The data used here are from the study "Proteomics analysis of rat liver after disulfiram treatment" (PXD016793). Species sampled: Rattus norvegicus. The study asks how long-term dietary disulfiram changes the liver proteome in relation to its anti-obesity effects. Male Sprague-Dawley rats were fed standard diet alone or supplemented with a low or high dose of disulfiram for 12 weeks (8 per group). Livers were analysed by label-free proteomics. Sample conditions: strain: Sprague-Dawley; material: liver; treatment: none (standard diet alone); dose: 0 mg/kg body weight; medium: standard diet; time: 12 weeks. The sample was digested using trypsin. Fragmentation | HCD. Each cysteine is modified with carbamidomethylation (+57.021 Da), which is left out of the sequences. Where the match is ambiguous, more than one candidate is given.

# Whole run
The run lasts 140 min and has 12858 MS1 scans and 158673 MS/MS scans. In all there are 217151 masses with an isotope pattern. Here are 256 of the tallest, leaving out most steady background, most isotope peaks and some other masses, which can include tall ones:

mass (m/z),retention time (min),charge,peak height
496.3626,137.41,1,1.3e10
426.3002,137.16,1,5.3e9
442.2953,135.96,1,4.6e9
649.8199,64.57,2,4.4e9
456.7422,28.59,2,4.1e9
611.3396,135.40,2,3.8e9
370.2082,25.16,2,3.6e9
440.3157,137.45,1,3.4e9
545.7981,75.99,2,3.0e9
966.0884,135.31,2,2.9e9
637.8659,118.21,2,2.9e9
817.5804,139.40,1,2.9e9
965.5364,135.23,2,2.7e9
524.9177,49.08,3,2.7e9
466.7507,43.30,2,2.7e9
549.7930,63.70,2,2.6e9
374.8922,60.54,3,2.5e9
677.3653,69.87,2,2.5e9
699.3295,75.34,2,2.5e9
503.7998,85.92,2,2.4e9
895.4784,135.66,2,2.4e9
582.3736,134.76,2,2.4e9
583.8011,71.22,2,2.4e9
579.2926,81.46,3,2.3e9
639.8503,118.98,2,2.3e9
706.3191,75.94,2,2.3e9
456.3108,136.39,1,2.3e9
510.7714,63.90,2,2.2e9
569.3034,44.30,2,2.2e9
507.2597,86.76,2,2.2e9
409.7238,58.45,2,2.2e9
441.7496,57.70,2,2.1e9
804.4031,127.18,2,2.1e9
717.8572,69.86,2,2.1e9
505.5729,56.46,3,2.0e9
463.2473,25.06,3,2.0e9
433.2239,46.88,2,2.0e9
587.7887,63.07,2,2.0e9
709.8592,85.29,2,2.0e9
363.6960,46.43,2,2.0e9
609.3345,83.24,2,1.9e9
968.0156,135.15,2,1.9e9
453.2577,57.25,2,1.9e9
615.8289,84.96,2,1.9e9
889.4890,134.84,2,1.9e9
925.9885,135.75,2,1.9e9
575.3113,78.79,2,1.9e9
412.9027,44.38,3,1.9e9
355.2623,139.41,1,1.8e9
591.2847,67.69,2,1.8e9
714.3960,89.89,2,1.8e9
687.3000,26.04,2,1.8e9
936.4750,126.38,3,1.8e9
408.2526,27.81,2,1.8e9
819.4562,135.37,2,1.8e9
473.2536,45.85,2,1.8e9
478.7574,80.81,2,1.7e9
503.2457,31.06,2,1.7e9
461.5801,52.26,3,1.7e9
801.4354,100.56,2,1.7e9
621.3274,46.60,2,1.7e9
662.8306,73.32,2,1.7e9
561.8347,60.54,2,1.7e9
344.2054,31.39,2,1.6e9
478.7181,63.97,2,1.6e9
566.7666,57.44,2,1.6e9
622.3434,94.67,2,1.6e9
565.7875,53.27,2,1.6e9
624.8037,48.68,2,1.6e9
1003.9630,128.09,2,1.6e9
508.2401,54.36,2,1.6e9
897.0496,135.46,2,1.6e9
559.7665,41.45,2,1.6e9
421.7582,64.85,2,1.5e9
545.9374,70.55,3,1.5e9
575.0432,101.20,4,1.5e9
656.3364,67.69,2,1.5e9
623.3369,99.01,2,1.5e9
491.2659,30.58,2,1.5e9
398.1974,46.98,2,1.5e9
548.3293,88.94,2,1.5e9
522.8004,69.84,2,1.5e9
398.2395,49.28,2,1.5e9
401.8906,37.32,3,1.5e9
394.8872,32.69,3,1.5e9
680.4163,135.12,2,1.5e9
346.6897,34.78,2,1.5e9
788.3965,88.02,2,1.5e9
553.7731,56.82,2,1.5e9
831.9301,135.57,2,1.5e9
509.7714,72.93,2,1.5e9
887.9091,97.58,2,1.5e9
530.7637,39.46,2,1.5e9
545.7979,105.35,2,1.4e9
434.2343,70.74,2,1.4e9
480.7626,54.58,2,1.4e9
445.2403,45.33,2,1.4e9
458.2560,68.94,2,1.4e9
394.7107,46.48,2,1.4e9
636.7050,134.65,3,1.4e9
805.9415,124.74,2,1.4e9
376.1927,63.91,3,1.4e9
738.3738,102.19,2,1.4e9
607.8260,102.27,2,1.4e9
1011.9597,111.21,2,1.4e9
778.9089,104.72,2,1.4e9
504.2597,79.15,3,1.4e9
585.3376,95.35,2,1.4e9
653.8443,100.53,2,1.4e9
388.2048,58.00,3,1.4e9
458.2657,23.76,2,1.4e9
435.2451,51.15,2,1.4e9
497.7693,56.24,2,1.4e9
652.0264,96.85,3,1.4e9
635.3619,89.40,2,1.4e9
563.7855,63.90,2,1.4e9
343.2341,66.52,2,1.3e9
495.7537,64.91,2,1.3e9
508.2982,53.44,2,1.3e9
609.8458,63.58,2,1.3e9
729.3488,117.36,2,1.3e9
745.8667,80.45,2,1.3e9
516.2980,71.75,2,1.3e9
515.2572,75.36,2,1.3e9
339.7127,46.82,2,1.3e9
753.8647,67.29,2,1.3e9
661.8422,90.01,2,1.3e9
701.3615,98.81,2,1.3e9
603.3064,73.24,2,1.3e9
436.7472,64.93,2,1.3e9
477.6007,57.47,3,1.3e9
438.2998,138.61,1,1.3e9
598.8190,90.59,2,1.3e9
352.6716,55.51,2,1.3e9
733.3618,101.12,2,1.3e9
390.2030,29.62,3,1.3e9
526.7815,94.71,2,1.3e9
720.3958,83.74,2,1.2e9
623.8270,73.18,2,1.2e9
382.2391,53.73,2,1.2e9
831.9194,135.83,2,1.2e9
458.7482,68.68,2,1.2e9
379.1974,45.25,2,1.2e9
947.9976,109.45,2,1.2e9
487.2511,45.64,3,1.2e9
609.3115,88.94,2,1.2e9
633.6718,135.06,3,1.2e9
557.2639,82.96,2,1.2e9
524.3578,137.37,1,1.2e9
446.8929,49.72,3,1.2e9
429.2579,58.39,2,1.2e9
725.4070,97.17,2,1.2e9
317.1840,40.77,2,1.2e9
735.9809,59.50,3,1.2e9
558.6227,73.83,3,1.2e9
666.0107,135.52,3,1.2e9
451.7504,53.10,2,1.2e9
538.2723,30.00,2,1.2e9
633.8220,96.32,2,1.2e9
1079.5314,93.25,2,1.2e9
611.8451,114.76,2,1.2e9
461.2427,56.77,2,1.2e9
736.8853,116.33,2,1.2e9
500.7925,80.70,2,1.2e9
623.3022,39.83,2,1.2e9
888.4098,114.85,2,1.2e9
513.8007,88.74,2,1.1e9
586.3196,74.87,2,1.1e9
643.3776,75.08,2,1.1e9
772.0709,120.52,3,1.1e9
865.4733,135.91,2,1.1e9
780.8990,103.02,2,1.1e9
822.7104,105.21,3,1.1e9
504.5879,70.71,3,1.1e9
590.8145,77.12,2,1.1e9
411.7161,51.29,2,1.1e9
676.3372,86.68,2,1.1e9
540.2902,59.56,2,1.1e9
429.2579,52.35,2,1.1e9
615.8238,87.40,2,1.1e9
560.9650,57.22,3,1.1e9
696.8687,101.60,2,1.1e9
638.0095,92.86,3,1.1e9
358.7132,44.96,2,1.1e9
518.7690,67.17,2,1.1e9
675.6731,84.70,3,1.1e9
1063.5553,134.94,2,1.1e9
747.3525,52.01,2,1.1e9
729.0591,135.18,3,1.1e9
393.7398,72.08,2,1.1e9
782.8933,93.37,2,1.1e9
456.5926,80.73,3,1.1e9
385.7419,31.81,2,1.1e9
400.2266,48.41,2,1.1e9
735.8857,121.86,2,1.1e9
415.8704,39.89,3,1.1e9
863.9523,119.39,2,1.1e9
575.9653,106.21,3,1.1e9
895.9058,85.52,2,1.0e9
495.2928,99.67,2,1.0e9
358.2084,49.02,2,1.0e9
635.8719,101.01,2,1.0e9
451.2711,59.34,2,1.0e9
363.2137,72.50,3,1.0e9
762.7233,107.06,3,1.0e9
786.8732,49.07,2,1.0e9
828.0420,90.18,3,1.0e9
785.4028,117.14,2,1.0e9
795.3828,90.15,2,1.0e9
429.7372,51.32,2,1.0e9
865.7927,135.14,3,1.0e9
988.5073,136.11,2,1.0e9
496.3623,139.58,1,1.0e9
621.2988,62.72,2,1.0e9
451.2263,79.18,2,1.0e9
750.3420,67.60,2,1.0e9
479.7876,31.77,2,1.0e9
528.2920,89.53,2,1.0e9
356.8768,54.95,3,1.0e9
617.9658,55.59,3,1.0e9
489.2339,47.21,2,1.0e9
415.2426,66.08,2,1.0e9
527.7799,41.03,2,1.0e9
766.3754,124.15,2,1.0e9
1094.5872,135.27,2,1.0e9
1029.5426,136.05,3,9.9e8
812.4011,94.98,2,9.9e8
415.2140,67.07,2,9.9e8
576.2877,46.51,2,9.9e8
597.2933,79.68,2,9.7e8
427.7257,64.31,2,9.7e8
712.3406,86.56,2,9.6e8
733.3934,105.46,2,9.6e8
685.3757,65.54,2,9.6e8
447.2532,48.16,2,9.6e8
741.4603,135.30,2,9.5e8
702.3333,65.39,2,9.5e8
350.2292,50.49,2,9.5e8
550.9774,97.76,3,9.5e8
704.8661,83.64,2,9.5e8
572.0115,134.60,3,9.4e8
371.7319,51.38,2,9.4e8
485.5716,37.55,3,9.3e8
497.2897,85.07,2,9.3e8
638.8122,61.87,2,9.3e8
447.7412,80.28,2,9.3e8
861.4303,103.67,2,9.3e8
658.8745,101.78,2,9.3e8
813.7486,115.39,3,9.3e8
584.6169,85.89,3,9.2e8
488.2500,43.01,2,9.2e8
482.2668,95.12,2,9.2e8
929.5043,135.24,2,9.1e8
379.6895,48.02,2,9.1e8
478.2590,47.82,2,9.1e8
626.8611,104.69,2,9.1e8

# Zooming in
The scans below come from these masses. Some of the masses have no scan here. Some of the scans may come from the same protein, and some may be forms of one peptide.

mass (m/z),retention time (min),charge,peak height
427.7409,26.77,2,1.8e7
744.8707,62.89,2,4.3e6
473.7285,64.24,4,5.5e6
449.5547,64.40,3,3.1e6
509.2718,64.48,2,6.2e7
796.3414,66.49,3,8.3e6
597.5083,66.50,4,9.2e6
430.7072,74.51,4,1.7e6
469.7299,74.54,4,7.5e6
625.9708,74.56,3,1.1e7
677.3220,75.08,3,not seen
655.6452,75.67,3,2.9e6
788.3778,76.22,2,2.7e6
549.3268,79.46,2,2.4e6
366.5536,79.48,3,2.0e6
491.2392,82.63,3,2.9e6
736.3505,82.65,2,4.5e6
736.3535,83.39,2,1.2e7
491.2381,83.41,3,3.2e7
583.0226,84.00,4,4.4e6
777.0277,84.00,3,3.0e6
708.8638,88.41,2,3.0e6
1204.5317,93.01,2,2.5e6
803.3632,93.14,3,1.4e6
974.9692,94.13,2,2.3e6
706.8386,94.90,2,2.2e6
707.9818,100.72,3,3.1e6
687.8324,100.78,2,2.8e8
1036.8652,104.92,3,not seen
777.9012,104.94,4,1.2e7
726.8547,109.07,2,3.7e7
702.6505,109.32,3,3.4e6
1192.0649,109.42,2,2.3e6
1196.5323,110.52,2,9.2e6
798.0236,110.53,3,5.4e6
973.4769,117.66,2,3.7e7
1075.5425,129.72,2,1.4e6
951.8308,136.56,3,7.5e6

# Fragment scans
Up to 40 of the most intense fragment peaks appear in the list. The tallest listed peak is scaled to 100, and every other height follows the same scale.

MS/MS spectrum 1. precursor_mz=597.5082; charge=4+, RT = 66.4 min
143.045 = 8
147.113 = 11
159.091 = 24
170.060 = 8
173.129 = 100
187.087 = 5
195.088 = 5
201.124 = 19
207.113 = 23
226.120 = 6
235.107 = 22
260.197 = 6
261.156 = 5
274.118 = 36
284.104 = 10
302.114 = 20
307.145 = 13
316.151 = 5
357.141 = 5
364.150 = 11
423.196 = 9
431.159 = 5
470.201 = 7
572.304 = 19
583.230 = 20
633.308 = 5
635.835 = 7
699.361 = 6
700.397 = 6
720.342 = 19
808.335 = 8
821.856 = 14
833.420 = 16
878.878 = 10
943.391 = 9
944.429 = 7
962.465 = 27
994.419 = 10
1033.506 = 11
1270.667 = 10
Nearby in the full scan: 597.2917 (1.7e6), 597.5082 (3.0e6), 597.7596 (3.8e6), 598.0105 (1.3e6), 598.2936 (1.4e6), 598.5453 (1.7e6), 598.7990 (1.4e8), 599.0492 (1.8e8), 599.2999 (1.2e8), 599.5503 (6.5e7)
Best match: SLDWENPTEREDDSDKYCK (confidence 90%)
Protein: Glycogen debranching enzyme (Agl, A6HVA9)
Assigned peaks:
147.113	y1
159.091	Imm-W
173.129	a2
201.124	b2
307.145	y2
316.151	b3
431.159	int(DWE)
470.201	y3
821.856	y13++
878.878	y14++
943.391	y15++

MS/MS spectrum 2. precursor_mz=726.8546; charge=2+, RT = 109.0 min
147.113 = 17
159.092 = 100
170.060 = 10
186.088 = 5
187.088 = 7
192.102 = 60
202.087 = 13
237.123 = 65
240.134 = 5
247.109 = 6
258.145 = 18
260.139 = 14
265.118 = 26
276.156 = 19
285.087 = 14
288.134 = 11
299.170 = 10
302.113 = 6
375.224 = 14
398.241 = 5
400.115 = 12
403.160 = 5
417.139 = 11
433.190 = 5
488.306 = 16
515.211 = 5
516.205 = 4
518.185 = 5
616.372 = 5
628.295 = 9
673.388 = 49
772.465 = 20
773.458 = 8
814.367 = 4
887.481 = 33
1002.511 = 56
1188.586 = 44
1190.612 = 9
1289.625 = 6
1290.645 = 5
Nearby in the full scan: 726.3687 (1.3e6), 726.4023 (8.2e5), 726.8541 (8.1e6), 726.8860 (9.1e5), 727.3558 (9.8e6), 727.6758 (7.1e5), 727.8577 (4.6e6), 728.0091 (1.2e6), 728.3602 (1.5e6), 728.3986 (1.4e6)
Best match: YTWDDVGQLVEK (confidence 99%)
Protein: Glycogen debranching enzyme (Agl, A6HVA9)
Assigned peaks:
147.113	y1
159.092	Imm-W
186.088	int(GQ)
237.123	a2
247.109	b2-H2O
258.145	y2-H2O
260.139	int(TW-CO)
265.118	b2
276.156	y2
288.134	int(TW)
299.170	int(GQL)
302.113	int(WD)
375.224	y3
398.241	int(VGQL)
403.160	int(TWD)
417.139	int(WDD)
433.190	b3-H2O
488.306	y4
516.205	int(WDDV)
518.185	int(TWDD)
616.372	y5
673.388	y6
772.465	y7
887.481	y8
1002.511	y9
1188.586	y10
1289.625	y11

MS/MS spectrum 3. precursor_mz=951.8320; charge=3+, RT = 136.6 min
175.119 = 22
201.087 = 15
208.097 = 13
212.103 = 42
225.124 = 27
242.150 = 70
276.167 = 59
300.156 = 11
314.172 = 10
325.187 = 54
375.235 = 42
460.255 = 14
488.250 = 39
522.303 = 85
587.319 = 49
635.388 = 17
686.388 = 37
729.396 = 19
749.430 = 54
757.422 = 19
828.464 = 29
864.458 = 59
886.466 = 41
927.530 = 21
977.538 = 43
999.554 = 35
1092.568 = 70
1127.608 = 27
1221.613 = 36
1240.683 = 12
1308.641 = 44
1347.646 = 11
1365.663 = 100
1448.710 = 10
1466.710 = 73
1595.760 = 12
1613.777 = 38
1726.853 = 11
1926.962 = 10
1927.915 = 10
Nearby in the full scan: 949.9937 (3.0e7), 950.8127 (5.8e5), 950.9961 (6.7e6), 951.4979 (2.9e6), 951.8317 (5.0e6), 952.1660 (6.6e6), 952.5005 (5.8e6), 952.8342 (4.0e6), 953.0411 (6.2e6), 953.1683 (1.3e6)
Best match: LQPNLYVVAELFTGSEDLDNIFVTR (confidence 99%)
Protein: Glycogen debranching enzyme (Agl, A6HVA9)
Assigned peaks:
175.119	y1
201.087	int(AE)
212.103	int(PN)
225.124	b2-NH3
242.150	b2
276.167	y2
300.156	int(VAE)
314.172	int(AEL)
325.187	int(PNL)
375.235	y3
488.250	int(PNLY)
522.303	y4
587.319	int(PNLYV)
635.388	y5
686.388	int(PNLYVV)
729.396	b6
749.430	y6
828.464	b7
864.458	y7
927.530	b8
977.538	y8
1092.568	y9
1127.608	b10
1221.613	y10
1240.683	b11
1308.641	y11
1347.646	y12-H2O
1365.663	y12
1448.710	y13-H2O
1466.710	y13
1595.760	y14-H2O
1613.777	y14
1726.853	y15

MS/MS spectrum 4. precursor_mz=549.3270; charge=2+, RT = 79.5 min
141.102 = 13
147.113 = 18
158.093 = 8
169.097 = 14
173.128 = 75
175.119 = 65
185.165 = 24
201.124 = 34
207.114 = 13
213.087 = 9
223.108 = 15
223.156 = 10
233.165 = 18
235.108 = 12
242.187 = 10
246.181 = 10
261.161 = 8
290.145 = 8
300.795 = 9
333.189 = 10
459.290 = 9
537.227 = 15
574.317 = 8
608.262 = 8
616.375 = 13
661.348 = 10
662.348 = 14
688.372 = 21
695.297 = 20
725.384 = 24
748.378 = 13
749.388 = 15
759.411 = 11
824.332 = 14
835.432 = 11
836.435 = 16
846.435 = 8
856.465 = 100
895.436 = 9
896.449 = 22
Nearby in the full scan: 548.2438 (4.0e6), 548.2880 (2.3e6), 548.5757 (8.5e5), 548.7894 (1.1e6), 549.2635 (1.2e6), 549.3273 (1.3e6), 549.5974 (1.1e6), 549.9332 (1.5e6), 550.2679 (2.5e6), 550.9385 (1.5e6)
Best match: LKPAWVLDR (confidence 99%)
Protein: Glycogen debranching enzyme (Agl, A6HVA9)
Assigned peaks:
158.093	y1-NH3
175.119	y1
242.187	b2
290.145	y2
688.372	y5
759.411	y6
856.465	y7

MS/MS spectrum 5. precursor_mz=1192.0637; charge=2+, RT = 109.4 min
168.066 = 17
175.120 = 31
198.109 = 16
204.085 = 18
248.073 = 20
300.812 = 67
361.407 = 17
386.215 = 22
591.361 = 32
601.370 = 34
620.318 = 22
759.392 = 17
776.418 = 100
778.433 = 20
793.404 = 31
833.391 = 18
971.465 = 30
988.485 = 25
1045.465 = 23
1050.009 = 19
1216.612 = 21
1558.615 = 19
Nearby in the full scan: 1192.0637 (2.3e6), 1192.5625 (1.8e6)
Best match: SCYSLADQLELNPDFSRPNR at M+1 (confidence 90%)
Protein: Glycogen debranching enzyme (Agl, A6HVA9)
Assigned peaks:
175.120	y1
248.073	b2
386.215	y3
759.392	y6-NH3
776.418	y6
793.404	y13++
971.465	y8-NH3
988.485	y8

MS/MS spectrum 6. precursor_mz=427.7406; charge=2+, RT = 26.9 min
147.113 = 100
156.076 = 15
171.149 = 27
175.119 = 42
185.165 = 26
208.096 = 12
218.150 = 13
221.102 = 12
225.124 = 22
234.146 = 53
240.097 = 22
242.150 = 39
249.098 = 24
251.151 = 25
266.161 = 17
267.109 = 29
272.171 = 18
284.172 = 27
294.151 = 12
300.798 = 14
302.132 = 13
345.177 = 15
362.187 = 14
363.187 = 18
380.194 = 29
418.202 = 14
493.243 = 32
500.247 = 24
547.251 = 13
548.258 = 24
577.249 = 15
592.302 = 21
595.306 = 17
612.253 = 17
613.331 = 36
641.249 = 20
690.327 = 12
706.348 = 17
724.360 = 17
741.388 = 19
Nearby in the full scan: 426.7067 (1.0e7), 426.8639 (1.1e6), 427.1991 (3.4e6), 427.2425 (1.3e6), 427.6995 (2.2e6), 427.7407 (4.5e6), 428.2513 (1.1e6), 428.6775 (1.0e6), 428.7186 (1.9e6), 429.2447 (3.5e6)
Best match: IQLHESK (confidence 99%)
Protein: Glycogen debranching enzyme (Agl, A6HVA9)
Assigned peaks:
147.113	y1
225.124	b2-NH3
234.146	y2
242.150	b2
345.177	y3-H2O
363.187	y3
380.194	int(LHE)
500.247	y4
613.331	y5
724.360	y6-NH3
741.388	y6

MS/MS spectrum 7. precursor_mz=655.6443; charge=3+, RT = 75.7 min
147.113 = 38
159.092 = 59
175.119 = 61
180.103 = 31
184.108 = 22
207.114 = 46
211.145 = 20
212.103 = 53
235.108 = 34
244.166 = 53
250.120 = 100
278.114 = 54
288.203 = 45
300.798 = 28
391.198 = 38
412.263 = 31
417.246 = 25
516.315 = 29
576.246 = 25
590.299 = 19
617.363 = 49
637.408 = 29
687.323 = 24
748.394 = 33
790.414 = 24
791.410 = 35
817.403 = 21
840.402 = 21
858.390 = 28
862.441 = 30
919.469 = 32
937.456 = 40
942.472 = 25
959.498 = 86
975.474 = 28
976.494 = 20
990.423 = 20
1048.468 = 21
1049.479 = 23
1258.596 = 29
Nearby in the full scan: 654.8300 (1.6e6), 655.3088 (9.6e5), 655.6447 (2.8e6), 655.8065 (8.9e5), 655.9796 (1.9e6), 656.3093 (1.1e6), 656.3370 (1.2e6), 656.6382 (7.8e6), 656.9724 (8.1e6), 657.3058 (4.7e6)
Best match: KDENSINGM(+15.99)PNMTVELR at M+1 (confidence 95%)
Protein: Glycogen debranching enzyme (Agl, A6HVA9)
Assigned peaks:
175.119	y1
235.108	b4-H2O++
288.203	y2
417.246	y3
516.315	y4
617.363	y5
687.323	b6
748.394	y6
858.390	b8
862.441	y7
942.472	y8-NH3
959.498	y8

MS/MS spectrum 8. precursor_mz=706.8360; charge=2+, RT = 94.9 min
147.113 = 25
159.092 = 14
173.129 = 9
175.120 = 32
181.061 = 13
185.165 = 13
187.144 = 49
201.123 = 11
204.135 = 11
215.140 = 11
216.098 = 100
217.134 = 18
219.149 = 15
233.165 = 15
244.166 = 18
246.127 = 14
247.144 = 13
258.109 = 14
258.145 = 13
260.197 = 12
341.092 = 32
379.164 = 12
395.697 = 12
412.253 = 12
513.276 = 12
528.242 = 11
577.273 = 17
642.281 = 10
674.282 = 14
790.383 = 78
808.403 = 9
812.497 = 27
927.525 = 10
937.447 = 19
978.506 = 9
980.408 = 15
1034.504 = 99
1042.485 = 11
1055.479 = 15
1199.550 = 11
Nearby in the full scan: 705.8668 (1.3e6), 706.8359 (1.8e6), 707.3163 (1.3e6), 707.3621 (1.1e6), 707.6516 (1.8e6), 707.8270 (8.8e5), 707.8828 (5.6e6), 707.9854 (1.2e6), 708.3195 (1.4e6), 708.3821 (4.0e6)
Best match: TNYPFPGEAFNR (confidence 85%)
Protein: Glycogen debranching enzyme (Agl, A6HVA9)
Assigned peaks:
175.120	y1
216.098	b2
258.109	int(GEA)
379.164	b3
395.697	y7++
528.242	int(PFPGE)
790.383	y7
937.447	y8
1034.504	y9

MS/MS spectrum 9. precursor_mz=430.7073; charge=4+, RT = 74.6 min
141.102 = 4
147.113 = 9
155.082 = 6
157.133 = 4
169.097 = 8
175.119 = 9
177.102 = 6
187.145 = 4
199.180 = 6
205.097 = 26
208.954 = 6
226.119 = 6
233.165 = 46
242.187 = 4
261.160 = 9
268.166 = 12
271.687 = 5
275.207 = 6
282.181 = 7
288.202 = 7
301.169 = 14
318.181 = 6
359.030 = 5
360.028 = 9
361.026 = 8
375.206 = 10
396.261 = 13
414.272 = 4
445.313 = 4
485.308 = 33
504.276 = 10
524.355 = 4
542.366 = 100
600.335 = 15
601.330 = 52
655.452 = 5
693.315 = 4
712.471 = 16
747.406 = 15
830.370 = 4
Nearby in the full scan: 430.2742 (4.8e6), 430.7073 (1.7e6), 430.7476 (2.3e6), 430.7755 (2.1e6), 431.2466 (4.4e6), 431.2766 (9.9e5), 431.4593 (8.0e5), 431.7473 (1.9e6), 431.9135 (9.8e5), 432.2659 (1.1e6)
Best match: PALIENDHHMNCIR (confidence 65%)
Protein: Glycogen debranching enzyme (Agl, A6HVA9), if the peptide is right
Assigned peaks:
141.102	a2
169.097	b2
175.119	y1
282.181	b3
288.202	y2
693.315	y5
830.370	y6

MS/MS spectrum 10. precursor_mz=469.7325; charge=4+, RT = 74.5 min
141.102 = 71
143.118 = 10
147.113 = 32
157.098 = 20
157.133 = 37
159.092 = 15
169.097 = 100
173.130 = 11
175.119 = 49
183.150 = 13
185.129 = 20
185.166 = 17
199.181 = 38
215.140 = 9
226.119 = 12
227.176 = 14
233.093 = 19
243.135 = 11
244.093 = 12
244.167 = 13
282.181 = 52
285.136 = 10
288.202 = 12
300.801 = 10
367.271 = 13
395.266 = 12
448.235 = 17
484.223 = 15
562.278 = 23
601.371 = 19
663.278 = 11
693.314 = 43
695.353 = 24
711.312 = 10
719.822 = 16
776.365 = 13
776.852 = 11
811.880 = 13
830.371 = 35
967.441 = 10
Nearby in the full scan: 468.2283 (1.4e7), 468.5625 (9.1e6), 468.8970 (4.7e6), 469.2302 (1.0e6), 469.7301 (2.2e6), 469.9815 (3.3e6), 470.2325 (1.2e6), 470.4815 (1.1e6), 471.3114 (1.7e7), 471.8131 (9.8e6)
Best match: GVPALIENDHHMNCIR (confidence 90%)
Protein: Glycogen debranching enzyme (Agl, A6HVA9)
Assigned peaks:
157.098	b2
175.119	y1
282.181	int(PAL)
288.202	y2
395.266	int(PALI)
448.235	y3
484.223	y7++
562.278	y4
663.278	y10++
693.314	y5
711.312	y11-NH3++
719.822	y11++
776.365	y12++
811.880	y13++
830.371	y6
967.441	y7

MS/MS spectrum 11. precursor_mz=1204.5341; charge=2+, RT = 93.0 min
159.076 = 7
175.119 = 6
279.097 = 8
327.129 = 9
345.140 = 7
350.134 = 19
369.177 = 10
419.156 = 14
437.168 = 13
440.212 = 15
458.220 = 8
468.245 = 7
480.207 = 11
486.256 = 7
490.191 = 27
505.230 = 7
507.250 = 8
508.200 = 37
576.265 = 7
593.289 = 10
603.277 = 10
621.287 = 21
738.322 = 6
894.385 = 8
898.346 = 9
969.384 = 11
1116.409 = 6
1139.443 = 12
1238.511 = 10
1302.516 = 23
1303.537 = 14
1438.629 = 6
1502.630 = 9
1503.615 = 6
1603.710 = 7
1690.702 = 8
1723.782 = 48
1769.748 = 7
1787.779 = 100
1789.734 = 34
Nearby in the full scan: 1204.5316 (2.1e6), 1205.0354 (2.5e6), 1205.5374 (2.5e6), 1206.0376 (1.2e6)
Best match: SAYDALPSTTVVSM(+15.99)ACCASGSTR (confidence 99%)
Protein: Glycogen debranching enzyme (Agl, A6HVA9)
Assigned peaks:
159.076	b2
175.119	y1
279.097	int(YD)
350.134	int(AYD)
419.156	b4-H2O
437.168	b4
480.207	a5
486.256	int(PSTTV)
490.191	b5-H2O
507.250	y5
508.200	b5
593.289	a6
603.277	b6-H2O
621.287	b6
738.322	y7
894.385	y17++
898.346	y8
969.384	y9
1116.409	y10
1238.511	y12-CH4SO
1302.516	y12
1438.629	y14-CH4SO
1502.630	y14
1603.710	y15
1690.702	y16
1769.748	y17-H2O
1787.779	y17

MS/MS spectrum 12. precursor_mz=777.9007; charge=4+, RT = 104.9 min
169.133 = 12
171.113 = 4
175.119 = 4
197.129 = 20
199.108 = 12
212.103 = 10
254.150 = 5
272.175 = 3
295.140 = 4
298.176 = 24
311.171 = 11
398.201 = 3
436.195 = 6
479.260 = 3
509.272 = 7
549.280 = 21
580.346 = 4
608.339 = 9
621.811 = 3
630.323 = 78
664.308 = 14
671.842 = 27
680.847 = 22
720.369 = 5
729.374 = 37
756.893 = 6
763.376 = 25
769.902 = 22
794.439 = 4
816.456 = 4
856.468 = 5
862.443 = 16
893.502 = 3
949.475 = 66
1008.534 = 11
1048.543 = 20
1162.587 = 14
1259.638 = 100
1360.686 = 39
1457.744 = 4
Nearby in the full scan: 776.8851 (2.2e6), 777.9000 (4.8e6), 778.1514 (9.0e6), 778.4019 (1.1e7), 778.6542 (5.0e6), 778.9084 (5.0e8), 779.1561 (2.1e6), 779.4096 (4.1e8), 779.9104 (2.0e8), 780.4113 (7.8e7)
Best match: WIHEHPESAYNLVNSPHLKPAWVLDR (confidence 60%)
Protein: Glycogen debranching enzyme (Agl, A6HVA9), if the peptide is right
Assigned peaks:
175.119	y1
272.175	a2
816.456	y14++
856.468	y7

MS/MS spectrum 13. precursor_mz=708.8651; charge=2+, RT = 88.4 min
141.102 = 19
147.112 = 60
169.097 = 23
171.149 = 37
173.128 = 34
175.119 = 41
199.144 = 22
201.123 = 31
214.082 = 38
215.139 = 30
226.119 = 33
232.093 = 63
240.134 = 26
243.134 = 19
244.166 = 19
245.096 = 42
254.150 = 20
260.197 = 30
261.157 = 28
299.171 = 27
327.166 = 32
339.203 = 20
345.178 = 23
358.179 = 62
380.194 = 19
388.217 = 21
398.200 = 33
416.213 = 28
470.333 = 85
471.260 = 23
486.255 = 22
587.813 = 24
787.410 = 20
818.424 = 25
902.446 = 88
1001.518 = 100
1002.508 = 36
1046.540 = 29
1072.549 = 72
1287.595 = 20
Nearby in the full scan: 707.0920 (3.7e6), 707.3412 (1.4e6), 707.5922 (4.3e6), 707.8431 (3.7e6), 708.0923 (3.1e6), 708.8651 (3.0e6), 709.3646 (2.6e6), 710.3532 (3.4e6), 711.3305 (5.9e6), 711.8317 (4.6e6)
Best match: SGSLAVDN(+0.98)SDPILK (confidence 95%)
Protein: Glycogen debranching enzyme (Agl, A6HVA9)
Assigned peaks:
147.112	y1
173.128	int(SL-CO)
201.123	int(SL)
214.082	b3-H2O
232.093	b3
260.197	y2
327.166	b4-H2O
345.178	b4
388.217	a5
398.200	b5-H2O
416.213	b5
470.333	y4
902.446	y8
1001.518	y9
1072.549	y10

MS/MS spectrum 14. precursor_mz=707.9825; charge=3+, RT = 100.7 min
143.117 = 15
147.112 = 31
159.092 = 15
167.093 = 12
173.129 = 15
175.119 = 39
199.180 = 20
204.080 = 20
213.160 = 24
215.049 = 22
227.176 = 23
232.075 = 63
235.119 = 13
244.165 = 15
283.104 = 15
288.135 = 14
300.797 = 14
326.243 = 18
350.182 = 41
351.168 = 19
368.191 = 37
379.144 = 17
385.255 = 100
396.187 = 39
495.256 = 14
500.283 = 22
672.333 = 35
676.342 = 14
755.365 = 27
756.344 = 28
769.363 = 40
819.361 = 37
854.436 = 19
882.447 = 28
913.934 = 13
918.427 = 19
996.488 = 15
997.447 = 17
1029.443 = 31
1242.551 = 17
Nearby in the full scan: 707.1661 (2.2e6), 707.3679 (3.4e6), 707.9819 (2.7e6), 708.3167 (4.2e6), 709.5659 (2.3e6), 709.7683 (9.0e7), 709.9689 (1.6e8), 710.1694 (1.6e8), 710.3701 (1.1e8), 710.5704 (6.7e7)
Best match: ACFLM(+15.99)AHNGWVM(+15.99)GDDPLR (confidence 90%)
Protein: Glycogen debranching enzyme (Agl, A6HVA9)
Assigned peaks:
159.092	Imm-W
175.119	y1
204.080	a2
232.075	b2
379.144	b3
385.255	y3
500.283	y4
672.333	y6
755.365	y7-CH4SO
819.361	y7
854.436	y8-CH4SO
918.427	y8

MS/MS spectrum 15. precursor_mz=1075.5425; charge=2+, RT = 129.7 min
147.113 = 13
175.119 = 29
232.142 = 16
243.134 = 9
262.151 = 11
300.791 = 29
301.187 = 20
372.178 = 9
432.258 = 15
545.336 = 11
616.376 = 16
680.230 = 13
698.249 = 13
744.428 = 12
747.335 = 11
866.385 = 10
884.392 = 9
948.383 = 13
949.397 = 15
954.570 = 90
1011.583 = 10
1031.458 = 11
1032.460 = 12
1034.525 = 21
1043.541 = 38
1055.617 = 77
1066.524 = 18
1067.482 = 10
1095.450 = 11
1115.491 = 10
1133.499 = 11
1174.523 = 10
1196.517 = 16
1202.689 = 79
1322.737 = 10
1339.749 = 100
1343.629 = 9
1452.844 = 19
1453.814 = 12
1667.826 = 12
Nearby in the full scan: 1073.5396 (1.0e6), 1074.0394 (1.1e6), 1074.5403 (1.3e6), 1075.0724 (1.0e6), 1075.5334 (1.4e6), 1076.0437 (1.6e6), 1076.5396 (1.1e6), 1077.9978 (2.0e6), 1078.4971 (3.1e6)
Best match: ESGYNM(+15.99)IHFTPLQALGLSR (confidence 99%)
Protein: Glycogen debranching enzyme (Agl, A6HVA9)
Assigned peaks:
175.119	y1
262.151	y2
432.258	y4
545.336	y5
616.376	y6
680.230	b6-H2O
698.249	b6
744.428	y7
747.335	b7-CH4SO
884.392	b8-CH4SO
948.383	b8
954.570	y9
1031.458	b9-CH4SO
1032.460	b9-CH4SO iso1
1043.541	precursor-CH4SO++
1055.617	y10
1066.524	precursor-H2O++
1095.450	b9
1196.517	b10
1202.689	y11
1322.737	y12-NH3
1339.749	y12
1452.844	y13

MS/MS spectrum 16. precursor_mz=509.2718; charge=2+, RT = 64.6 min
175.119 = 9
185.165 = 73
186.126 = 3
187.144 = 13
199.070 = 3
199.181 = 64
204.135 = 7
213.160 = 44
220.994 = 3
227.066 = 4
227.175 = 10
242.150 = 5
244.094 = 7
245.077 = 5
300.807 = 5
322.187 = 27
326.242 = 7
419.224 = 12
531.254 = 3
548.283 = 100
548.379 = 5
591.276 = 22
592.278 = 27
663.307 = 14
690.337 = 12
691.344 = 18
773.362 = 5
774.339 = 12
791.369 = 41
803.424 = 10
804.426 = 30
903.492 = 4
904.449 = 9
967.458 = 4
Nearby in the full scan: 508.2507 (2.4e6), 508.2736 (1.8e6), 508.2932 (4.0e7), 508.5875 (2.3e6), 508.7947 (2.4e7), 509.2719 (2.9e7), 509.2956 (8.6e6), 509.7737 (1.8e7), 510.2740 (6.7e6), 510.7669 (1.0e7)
Best match: IIQDPEFR (confidence 99%)
Protein: Glycogen debranching enzyme (Agl, A6HVA9)
Assigned peaks:
175.119	y1
199.181	a2
227.175	b2
242.150	int(IQ)
244.094	int(QD)
322.187	y2
531.254	y4-NH3
548.283	y4
663.307	y5
773.362	y6-H2O
774.339	y6-NH3
791.369	y6
904.449	y7

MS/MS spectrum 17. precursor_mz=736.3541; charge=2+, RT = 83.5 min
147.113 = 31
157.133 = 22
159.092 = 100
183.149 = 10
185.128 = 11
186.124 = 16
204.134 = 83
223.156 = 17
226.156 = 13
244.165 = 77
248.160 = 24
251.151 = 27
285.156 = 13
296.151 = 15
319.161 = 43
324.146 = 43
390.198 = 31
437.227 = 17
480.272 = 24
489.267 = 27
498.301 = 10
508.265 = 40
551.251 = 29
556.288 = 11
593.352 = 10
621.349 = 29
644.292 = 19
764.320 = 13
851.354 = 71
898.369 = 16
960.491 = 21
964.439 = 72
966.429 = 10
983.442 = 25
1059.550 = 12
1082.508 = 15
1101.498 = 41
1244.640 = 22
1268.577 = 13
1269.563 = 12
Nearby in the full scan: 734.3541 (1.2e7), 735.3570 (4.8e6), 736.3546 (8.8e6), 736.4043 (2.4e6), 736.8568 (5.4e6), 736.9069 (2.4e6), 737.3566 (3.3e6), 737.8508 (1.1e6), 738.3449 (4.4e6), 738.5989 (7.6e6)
Best match: ALWHLSCDVADGK (confidence 99%)
Protein: Glycogen debranching enzyme (Agl, A6HVA9)
Assigned peaks:
147.113	y1
157.133	a2
159.092	Imm-W
185.128	b2
186.124	y2-H2O
204.134	y2
223.156	int(HL-CO)
251.151	int(HL)
296.151	int(WH-CO)
319.161	y3
324.146	int(WH)
390.198	y4
437.227	int(LWH)
480.272	a4
489.267	y5
508.265	b4
551.251	y10++
593.352	a5
621.349	b5
644.292	y11++
764.320	y7
851.354	y8
964.439	y9
983.442	b8
1082.508	b9
1101.498	y10
1268.577	b11
1269.563	y11-H2O

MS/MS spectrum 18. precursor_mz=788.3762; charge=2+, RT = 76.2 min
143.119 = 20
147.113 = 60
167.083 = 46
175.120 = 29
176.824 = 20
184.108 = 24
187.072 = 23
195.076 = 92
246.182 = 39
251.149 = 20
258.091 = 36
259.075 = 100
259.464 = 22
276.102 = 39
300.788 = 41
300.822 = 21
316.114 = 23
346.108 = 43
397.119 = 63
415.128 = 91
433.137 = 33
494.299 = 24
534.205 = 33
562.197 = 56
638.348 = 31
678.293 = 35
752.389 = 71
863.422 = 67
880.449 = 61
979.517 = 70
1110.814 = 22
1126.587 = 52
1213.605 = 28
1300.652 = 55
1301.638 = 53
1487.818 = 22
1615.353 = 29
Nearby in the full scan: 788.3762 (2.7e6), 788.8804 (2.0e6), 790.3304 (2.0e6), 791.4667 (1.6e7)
Best match: QM(+15.99)SSFVQNGSTFVK (confidence 99%)
Protein: Glycogen debranching enzyme (Agl, A6HVA9)
Assigned peaks:
147.113	y1
246.182	y2
258.091	b2-H2O
259.075	b2-NH3
276.102	b2
346.108	b3-NH3
433.137	b4-NH3
494.299	y4
638.348	y6
678.293	b6-H2O
752.389	y7
863.422	y8-NH3
880.449	y8
979.517	y9
1126.587	y10
1213.605	y11
1300.652	y12

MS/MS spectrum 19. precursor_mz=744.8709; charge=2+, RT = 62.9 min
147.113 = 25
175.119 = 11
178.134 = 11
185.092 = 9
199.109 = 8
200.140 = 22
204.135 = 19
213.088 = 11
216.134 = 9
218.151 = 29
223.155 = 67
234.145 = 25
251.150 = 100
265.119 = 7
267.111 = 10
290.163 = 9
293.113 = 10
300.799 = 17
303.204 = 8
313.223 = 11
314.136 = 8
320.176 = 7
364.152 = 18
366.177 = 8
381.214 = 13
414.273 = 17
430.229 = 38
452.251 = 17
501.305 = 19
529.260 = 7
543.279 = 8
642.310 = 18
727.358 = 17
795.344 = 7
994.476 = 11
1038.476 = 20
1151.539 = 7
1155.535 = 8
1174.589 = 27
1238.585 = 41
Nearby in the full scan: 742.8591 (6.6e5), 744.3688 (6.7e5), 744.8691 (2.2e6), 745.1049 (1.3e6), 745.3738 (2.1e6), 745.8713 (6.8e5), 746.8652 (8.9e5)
Best match: HLSLGSVQM(+15.99)CGVGK (confidence 99%)
Protein: Glycogen debranching enzyme (Agl, A6HVA9)
Assigned peaks:
147.113	y1
204.135	y2
223.155	a2
251.150	b2
303.204	y3
320.176	b3-H2O
795.344	y7
1038.476	y10
1151.539	y11
1174.589	y12-CH4SO
1238.585	y12

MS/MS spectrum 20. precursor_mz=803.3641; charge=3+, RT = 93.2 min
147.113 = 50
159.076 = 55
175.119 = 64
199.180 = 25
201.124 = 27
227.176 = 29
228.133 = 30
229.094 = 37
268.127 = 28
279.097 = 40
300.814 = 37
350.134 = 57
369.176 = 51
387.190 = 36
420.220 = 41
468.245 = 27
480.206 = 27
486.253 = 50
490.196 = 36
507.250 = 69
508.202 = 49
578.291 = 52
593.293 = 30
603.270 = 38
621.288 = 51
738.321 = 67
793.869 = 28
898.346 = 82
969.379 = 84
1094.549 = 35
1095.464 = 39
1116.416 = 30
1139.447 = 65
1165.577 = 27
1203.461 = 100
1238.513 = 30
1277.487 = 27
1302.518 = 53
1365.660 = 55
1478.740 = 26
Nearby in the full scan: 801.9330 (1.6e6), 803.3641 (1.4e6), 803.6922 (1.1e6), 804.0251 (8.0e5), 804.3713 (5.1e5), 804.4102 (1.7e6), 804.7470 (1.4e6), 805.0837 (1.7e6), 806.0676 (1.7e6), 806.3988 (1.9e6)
Same neutral mass as scan 11, at another charge and at about the same time. Shared peaks include scan 11's b6, y1, y5, y7, y8, y9, y10 and y12.
Best match: SAYDALPSTTVVSM(+15.99)ACCASGSTR (confidence 90%)
Protein: Glycogen debranching enzyme (Agl, A6HVA9)
Assigned peaks:
159.076	b2
175.119	y1
201.124	int(TV)
279.097	int(YD)
350.134	int(AYD)
420.220	y4
480.206	a5
486.253	int(PSTTV)
490.196	b5-H2O
507.250	y5
508.202	b5
578.291	y6
593.293	a6
603.270	b6-H2O
621.288	b6
738.321	y7
898.346	y8
969.379	y9
1116.416	y10
1203.461	y11
1302.518	y12

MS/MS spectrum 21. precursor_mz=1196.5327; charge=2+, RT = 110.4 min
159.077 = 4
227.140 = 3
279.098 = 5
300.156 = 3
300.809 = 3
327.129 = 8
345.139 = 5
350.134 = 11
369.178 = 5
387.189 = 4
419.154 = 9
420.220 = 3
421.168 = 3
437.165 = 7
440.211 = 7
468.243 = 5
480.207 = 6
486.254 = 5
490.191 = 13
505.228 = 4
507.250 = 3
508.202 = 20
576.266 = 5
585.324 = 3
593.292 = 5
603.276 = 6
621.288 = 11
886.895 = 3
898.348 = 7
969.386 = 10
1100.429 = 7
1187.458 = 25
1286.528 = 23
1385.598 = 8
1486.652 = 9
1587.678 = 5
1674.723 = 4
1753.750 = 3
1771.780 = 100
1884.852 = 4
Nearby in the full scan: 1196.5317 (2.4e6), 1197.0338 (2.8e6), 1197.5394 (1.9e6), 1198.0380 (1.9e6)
Against scan 11, the neutral mass is about 16.00 Da lighter. Recurring here: that scan's b2, b4, b5, b6, y5, y8 and y9. Shifted by that mass: that scan's y10 to 1100.429, y12 to 1286.528, y14 to 1486.652, y15 to 1587.678, y16 to 1674.723.
Best match: SAYDALPSTTVVSMACCASGSTR (confidence 99%)
Protein: Glycogen debranching enzyme (Agl, A6HVA9)
Assigned peaks:
159.077	b2
279.098	int(YD)
300.156	int(DAL)
350.134	int(AYD)
387.189	int(PSTT)
419.154	b4-H2O
420.220	y4
421.168	int(AYDA)
437.165	b4
480.207	a5
486.254	int(PSTTV)
490.191	b5-H2O
507.250	y5
508.202	b5
585.324	int(PSTTVV)
593.292	a6
603.276	b6-H2O
621.288	b6
898.348	y8
969.386	y9
1100.429	y10
1187.458	y11
1286.528	y12
1385.598	y13
1486.652	y14
1587.678	y15
1674.723	y16
1753.750	y17-H2O
1771.780	y17
1884.852	y18

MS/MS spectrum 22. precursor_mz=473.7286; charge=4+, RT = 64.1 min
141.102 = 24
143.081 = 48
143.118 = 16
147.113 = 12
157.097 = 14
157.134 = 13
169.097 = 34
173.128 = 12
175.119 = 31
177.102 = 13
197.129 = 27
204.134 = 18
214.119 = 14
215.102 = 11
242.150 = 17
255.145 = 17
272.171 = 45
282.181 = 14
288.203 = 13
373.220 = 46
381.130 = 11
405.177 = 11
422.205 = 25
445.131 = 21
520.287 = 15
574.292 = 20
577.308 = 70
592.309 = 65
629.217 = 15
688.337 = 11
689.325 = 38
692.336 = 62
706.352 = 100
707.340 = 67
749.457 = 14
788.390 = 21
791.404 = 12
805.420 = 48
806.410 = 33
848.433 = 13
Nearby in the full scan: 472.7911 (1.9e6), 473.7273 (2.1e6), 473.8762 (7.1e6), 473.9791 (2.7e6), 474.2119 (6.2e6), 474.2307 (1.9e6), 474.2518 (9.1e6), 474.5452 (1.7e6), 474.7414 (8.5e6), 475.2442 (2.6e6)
Against scan 10, this peptide measures about 15.98 Da heavier. The peaks in common include scan 10's b2, y1 and y2.
Best match: GVPALIENDHHM(+15.99)NCIR (confidence 60%)
Protein: Glycogen debranching enzyme (Agl, A6HVA9), if the peptide is right
Assigned peaks:
157.097	b2
175.119	y1
288.203	y2
Further peaks fit a co-eluting peptide: M(+15.99)CHPSVDGFTPR (3+, m/z 473.88): y2 272.171, y3 373.220, b3 445.131, y4 520.287, y5 577.308, b5 629.217, y6 692.336, y7 791.404

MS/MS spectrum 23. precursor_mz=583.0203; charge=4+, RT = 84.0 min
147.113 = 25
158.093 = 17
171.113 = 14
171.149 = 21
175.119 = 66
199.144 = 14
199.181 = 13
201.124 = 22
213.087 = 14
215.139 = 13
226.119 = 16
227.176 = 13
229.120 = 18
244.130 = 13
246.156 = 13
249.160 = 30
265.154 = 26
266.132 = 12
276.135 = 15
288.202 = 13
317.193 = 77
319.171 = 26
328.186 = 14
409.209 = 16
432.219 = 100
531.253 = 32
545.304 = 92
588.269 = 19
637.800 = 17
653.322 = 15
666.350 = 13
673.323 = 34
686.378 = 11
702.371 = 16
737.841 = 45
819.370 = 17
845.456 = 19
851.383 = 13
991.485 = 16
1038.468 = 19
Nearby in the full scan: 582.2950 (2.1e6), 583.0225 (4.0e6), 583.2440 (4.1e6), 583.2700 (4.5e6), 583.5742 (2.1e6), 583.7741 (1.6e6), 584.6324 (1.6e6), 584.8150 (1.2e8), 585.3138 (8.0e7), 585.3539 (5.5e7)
Best match: LDNCHSTPLHVAEYM(+15.99)LDAAR (confidence 90%)
Protein: Glycogen debranching enzyme (Agl, A6HVA9)
Assigned peaks:
158.093	y1-NH3
171.113	int(VA)
175.119	y1
201.124	a2
229.120	b2
246.156	y2
317.193	y3
432.219	y4
545.304	y5
588.269	b10++
637.800	b11++
673.323	b12++
737.841	b13++
819.370	b14++
991.485	y9-CH4SO
1038.468	b9

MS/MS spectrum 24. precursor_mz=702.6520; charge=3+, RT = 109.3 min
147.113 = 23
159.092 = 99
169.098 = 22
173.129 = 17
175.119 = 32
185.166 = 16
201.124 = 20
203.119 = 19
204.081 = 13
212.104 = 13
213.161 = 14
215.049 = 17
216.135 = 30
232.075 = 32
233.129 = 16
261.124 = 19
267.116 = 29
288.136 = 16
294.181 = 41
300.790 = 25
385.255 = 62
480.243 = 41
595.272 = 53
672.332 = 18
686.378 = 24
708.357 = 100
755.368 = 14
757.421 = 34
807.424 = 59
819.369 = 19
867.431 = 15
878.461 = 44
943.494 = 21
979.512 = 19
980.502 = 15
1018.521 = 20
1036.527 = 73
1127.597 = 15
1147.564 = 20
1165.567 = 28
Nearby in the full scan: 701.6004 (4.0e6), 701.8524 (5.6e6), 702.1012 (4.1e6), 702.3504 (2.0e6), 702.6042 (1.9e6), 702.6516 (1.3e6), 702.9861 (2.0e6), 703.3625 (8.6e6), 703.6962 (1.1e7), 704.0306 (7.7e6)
Relative to scan 14, this peptide measures about 15.99 Da lighter. The peaks in common include that scan's b2, y1, y3, y6 and y7.
Best match: ACFLMAHNGWVM(+15.99)GDDPLR (confidence 90%)
Protein: Glycogen debranching enzyme (Agl, A6HVA9)
Assigned peaks:
159.092	Imm-W
175.119	y1
204.081	a2
232.075	b2
385.255	y3
672.332	y6
755.368	y7-CH4SO
819.369	y7

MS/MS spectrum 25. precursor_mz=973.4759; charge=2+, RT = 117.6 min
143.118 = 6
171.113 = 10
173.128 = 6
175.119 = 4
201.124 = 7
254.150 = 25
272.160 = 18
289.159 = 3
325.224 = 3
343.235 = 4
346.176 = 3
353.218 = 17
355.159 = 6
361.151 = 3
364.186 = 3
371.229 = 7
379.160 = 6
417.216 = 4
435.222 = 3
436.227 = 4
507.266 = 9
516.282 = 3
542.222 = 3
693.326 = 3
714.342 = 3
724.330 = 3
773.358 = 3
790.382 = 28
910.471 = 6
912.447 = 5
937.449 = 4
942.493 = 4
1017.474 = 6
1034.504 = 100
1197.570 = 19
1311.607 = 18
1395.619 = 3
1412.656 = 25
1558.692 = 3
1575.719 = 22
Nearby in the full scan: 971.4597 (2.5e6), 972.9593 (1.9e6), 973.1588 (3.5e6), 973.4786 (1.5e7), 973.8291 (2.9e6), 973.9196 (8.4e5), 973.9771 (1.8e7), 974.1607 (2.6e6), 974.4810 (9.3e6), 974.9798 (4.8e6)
Compared with scan 8, the neutral mass is about 533.28 Da heavier. Shared peaks include that scan's y1, y7, y8 and y9. Shifted by that mass: that scan's b3 to 912.447 (b8 here).
Best match: AVTVYTNYPFPGEAFNR (confidence 99%)
Protein: Glycogen debranching enzyme (Agl, A6HVA9)
Assigned peaks:
143.118	a2
171.113	b2
173.128	int(VT-CO)
175.119	y1
201.124	int(VT)
254.150	b3-H2O
272.160	b3
289.159	y2
343.235	a4
346.176	int(TVY-H2O)
353.218	b4-H2O
355.159	int(PGEA)
361.151	int(YTN-H2O)
364.186	int(TVY)
371.229	b4
379.160	int(YTN)
436.227	y3
507.266	y4
516.282	b5-H2O
542.222	int(YTNY)
693.326	y6
773.358	y7-NH3
790.382	y7
912.447	b8
937.449	y8
1017.474	y9-NH3
1034.504	y9
1197.570	y10
1311.607	y11
1395.619	y12-NH3
1412.656	y12
1558.692	y13-NH3
1575.719	y13

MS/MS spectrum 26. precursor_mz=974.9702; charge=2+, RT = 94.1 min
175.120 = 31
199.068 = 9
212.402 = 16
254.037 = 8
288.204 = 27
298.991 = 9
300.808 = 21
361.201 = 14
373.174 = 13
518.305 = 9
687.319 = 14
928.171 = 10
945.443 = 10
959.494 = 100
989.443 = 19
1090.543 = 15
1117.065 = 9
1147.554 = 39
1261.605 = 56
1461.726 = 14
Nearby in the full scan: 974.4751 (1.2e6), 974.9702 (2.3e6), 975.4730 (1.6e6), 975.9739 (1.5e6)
Best match: KDENSINGMPNMTVELR at M+1 (confidence 99%)
Protein: Glycogen debranching enzyme (Agl, A6HVA9)
Assigned peaks:
175.120	y1
288.204	y2
373.174	b3
959.494	y8
989.443	b9
1090.543	y9
1147.554	y10
1261.605	y11
1461.726	y13

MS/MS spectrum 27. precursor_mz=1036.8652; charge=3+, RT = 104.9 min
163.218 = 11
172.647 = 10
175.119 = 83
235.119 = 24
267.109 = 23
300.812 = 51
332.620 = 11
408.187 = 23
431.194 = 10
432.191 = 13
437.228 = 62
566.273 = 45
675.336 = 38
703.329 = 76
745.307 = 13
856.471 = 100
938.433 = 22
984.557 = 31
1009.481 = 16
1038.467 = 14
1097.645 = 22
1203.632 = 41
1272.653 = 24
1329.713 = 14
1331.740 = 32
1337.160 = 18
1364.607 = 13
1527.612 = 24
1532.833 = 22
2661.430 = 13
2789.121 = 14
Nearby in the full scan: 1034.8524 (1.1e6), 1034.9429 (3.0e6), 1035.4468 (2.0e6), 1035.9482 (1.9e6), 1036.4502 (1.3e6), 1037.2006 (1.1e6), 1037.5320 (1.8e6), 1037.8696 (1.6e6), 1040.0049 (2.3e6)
Best match: WIHEHPESAYNLVNSPHLKPAWVLDR (confidence 90%)
Protein: Glycogen debranching enzyme (Agl, A6HVA9)
Assigned peaks:
175.119	y1
235.119	int(HP)
267.109	int(HE)
437.228	b3
566.273	b4
675.336	a5
703.329	b5
856.471	y7
984.557	y8
1097.645	y9
1203.632	y21++
1331.740	y11
1364.607	b11
1532.833	y13

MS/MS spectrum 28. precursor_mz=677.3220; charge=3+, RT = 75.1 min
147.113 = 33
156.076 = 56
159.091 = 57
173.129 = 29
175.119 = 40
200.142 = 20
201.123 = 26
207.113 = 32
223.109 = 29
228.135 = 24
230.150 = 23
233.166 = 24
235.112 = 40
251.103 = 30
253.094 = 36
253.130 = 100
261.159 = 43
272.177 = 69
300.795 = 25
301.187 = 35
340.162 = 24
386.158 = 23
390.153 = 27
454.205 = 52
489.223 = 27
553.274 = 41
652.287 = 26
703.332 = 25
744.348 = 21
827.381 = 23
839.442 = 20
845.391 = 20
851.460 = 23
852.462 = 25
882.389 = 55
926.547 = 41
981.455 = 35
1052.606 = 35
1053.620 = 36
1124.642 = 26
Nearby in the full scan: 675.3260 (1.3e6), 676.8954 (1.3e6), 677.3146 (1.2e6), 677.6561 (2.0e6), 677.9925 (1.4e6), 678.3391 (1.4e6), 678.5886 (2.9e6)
Best match: WIHEHPESAYNLVNSPH (confidence 90%)
Protein: Glycogen debranching enzyme (Agl, A6HVA9)
Assigned peaks:
156.076	y1
159.091	Imm-W
253.130	y2
272.177	a2
340.162	y3
454.205	y4
553.274	y5
703.332	b5

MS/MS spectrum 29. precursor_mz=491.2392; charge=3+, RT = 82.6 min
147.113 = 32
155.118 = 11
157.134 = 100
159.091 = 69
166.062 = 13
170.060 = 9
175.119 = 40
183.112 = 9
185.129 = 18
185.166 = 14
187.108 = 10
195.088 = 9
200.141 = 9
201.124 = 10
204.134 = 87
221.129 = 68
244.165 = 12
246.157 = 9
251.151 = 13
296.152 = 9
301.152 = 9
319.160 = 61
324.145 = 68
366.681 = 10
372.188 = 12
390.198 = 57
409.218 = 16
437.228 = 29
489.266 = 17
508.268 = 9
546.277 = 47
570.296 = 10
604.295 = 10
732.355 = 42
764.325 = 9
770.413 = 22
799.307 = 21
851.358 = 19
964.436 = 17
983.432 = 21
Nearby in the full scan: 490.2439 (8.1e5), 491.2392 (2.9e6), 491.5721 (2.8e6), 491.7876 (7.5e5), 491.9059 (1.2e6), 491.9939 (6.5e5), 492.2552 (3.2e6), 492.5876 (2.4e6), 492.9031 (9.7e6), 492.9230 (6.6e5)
The same neutral mass as scan 17, at another charge. Recurring here: scan 17's y1, y2, y3, y4, y5, y7, y8 and y9.
Best match: ALWHLSCDVADGK (confidence 99%)
Protein: Glycogen debranching enzyme (Agl, A6HVA9)
Assigned peaks:
147.113	y1
157.134	a2
159.091	Imm-W
183.112	int(LS-H2O)
185.129	b2
187.108	y2-NH3
201.124	int(LS)
204.134	y2
251.151	int(HL)
296.152	int(WH-CO)
301.152	y3-H2O
319.160	y3
324.145	int(WH)
372.188	y4-H2O
390.198	y4
437.228	int(LWH)
489.266	y5
508.268	b4
604.295	y6
764.325	y7
851.358	y8
964.436	y9
983.432	b8

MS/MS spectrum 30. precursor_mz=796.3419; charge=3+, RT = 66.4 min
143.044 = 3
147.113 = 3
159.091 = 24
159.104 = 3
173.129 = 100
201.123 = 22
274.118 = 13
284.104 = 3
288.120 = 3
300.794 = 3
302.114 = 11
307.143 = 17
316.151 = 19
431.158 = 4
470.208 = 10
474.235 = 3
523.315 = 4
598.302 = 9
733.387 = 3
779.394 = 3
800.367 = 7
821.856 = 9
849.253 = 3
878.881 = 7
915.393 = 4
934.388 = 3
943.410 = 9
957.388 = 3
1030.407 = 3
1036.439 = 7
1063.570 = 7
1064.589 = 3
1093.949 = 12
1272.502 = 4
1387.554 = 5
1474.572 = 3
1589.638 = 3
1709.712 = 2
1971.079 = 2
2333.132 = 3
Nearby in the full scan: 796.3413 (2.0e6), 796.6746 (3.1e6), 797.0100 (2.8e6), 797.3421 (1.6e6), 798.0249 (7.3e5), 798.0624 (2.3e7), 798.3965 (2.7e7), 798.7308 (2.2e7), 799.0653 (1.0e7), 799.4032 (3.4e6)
The same neutral mass as scan 1, at another charge and at about the same time. Shared peaks include scan 1's b2, b3, y1, y2, y3, y13++ and y14++.
Best match: SLDWENPTEREDDSDKYCK (confidence 99%)
Protein: Glycogen debranching enzyme (Agl, A6HVA9)
Assigned peaks:
147.113	y1
159.091	Imm-W
173.129	a2
201.123	b2
274.118	int(DW-CO)
302.114	int(DW)
307.143	y2
316.151	b3
431.158	int(DWE)
470.208	y3
598.302	y4
800.367	y6
821.856	y13++
878.881	y14++
915.393	y7
934.388	y15-H2O++
943.410	b8
1030.407	y8
1036.439	y16++
1093.949	y17++

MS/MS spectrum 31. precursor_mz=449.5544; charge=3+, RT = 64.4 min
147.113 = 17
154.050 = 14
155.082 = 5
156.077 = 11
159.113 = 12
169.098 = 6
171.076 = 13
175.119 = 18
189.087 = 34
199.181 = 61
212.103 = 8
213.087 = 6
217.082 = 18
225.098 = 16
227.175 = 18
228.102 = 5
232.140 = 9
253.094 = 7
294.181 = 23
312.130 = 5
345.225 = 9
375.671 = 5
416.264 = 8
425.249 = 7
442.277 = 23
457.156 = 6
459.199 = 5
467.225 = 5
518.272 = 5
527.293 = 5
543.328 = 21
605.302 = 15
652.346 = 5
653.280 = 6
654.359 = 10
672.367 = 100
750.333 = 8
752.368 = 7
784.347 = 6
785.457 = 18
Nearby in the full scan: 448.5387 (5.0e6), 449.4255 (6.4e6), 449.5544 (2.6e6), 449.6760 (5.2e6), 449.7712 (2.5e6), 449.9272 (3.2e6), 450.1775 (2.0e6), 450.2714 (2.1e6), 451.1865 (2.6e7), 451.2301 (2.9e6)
Best match: N(+0.98)HLTQFSSHFK (confidence 98%)
Protein: Glycogen debranching enzyme (Agl, A6HVA9)
Assigned peaks:
147.113	y1
225.098	a2
253.094	b2
294.181	y2
467.225	b4
518.272	y4
605.302	y5
752.368	y6

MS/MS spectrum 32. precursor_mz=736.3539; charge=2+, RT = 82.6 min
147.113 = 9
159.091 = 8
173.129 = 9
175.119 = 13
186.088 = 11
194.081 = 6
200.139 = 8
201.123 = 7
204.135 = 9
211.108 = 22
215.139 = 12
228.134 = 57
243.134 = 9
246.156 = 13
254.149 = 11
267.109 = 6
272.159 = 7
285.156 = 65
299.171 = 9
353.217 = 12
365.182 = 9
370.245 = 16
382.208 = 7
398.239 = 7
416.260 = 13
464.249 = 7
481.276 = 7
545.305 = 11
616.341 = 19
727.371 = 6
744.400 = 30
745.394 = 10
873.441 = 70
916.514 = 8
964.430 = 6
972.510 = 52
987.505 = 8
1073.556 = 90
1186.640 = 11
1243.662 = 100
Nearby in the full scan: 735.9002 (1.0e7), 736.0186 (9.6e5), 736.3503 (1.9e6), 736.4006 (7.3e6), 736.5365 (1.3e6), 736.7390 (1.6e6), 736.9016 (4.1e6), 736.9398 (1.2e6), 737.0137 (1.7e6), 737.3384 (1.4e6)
Same precursor as scan 17. Shared peaks include that scan's y1, y2 and y9.
Best match: ALWHLSCDVADGK (confidence 90%)
Protein: Glycogen debranching enzyme (Agl, A6HVA9)
Assigned peaks:
147.113	y1
159.091	Imm-W
204.135	y2
964.430	y9

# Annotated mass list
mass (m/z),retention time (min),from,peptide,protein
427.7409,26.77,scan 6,IQLHESK,Agl
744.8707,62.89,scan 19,HLSLGSVQM(+15.99)CGVGK,Agl
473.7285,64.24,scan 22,GVPALIENDHHM(+15.99)NCIR (uncertain),"Agl, if the peptide is right"
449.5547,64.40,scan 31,N(+0.98)HLTQFSSHFK,Agl
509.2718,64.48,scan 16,IIQDPEFR,Agl
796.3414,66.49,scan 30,SLDWENPTEREDDSDKYCK,Agl
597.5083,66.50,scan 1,SLDWENPTEREDDSDKYCK,Agl
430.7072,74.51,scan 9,PALIENDHHMNCIR (uncertain),"Agl, if the peptide is right"
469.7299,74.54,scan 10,GVPALIENDHHMNCIR,Agl
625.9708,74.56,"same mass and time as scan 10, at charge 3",GVPALIENDHHMNCIR,Agl
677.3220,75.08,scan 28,WIHEHPESAYNLVNSPH,Agl
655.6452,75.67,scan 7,KDENSINGM(+15.99)PNMTVELR at M+1,Agl
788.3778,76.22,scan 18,QM(+15.99)SSFVQNGSTFVK,Agl
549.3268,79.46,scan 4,LKPAWVLDR,Agl
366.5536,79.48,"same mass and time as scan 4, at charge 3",LKPAWVLDR,Agl
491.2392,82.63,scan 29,ALWHLSCDVADGK,Agl
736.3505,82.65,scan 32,ALWHLSCDVADGK,Agl
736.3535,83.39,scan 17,ALWHLSCDVADGK,Agl
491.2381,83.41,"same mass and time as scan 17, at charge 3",ALWHLSCDVADGK,Agl
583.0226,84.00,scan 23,LDNCHSTPLHVAEYM(+15.99)LDAAR,Agl
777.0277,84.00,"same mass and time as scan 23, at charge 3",LDNCHSTPLHVAEYM(+15.99)LDAAR,Agl
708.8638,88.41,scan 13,SGSLAVDN(+0.98)SDPILK,Agl
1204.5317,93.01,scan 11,SAYDALPSTTVVSM(+15.99)ACCASGSTR,Agl
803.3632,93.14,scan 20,SAYDALPSTTVVSM(+15.99)ACCASGSTR,Agl
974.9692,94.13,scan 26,KDENSINGMPNMTVELR at M+1,Agl
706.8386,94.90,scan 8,TNYPFPGEAFNR,Agl
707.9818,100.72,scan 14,ACFLM(+15.99)AHNGWVM(+15.99)GDDPLR,Agl
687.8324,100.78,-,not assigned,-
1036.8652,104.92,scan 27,WIHEHPESAYNLVNSPHLKPAWVLDR,Agl
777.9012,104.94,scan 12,WIHEHPESAYNLVNSPHLKPAWVLDR (uncertain),"Agl, if the peptide is right"
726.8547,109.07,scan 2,YTWDDVGQLVEK,Agl
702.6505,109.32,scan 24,ACFLMAHNGWVM(+15.99)GDDPLR,Agl
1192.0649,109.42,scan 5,SCYSLADQLELNPDFSRPNR at M+1,Agl
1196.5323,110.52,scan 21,SAYDALPSTTVVSMACCASGSTR,Agl
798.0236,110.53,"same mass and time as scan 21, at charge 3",SAYDALPSTTVVSMACCASGSTR,Agl
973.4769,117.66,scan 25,AVTVYTNYPFPGEAFNR,Agl
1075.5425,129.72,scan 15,ESGYNM(+15.99)IHFTPLQALGLSR,Agl
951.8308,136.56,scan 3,LQPNLYVVAELFTGSEDLDNIFVTR,Agl

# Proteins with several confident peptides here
- Scans 1, 2, 3, 4, 5, 6, 7, 8, 10, 11, 13, 14, 15, 16, 17, 18, 19, 20, 21, 23, 24, 25, 26, 27, 28, 29, 30, 31 and 32: 22 peptides of Glycogen debranching enzyme (Agl, A6HVA9). These scans cover residues 43-59, 64-82, 152-190, 192-203, 227-265, 270-285, 335-342, 452-469, 525-544, 546-570, 636-658, 791-807, 810-816, 865-889 and 1025-1052 of its 1532 residues. Scans 9, 12 and 22 may belong here too.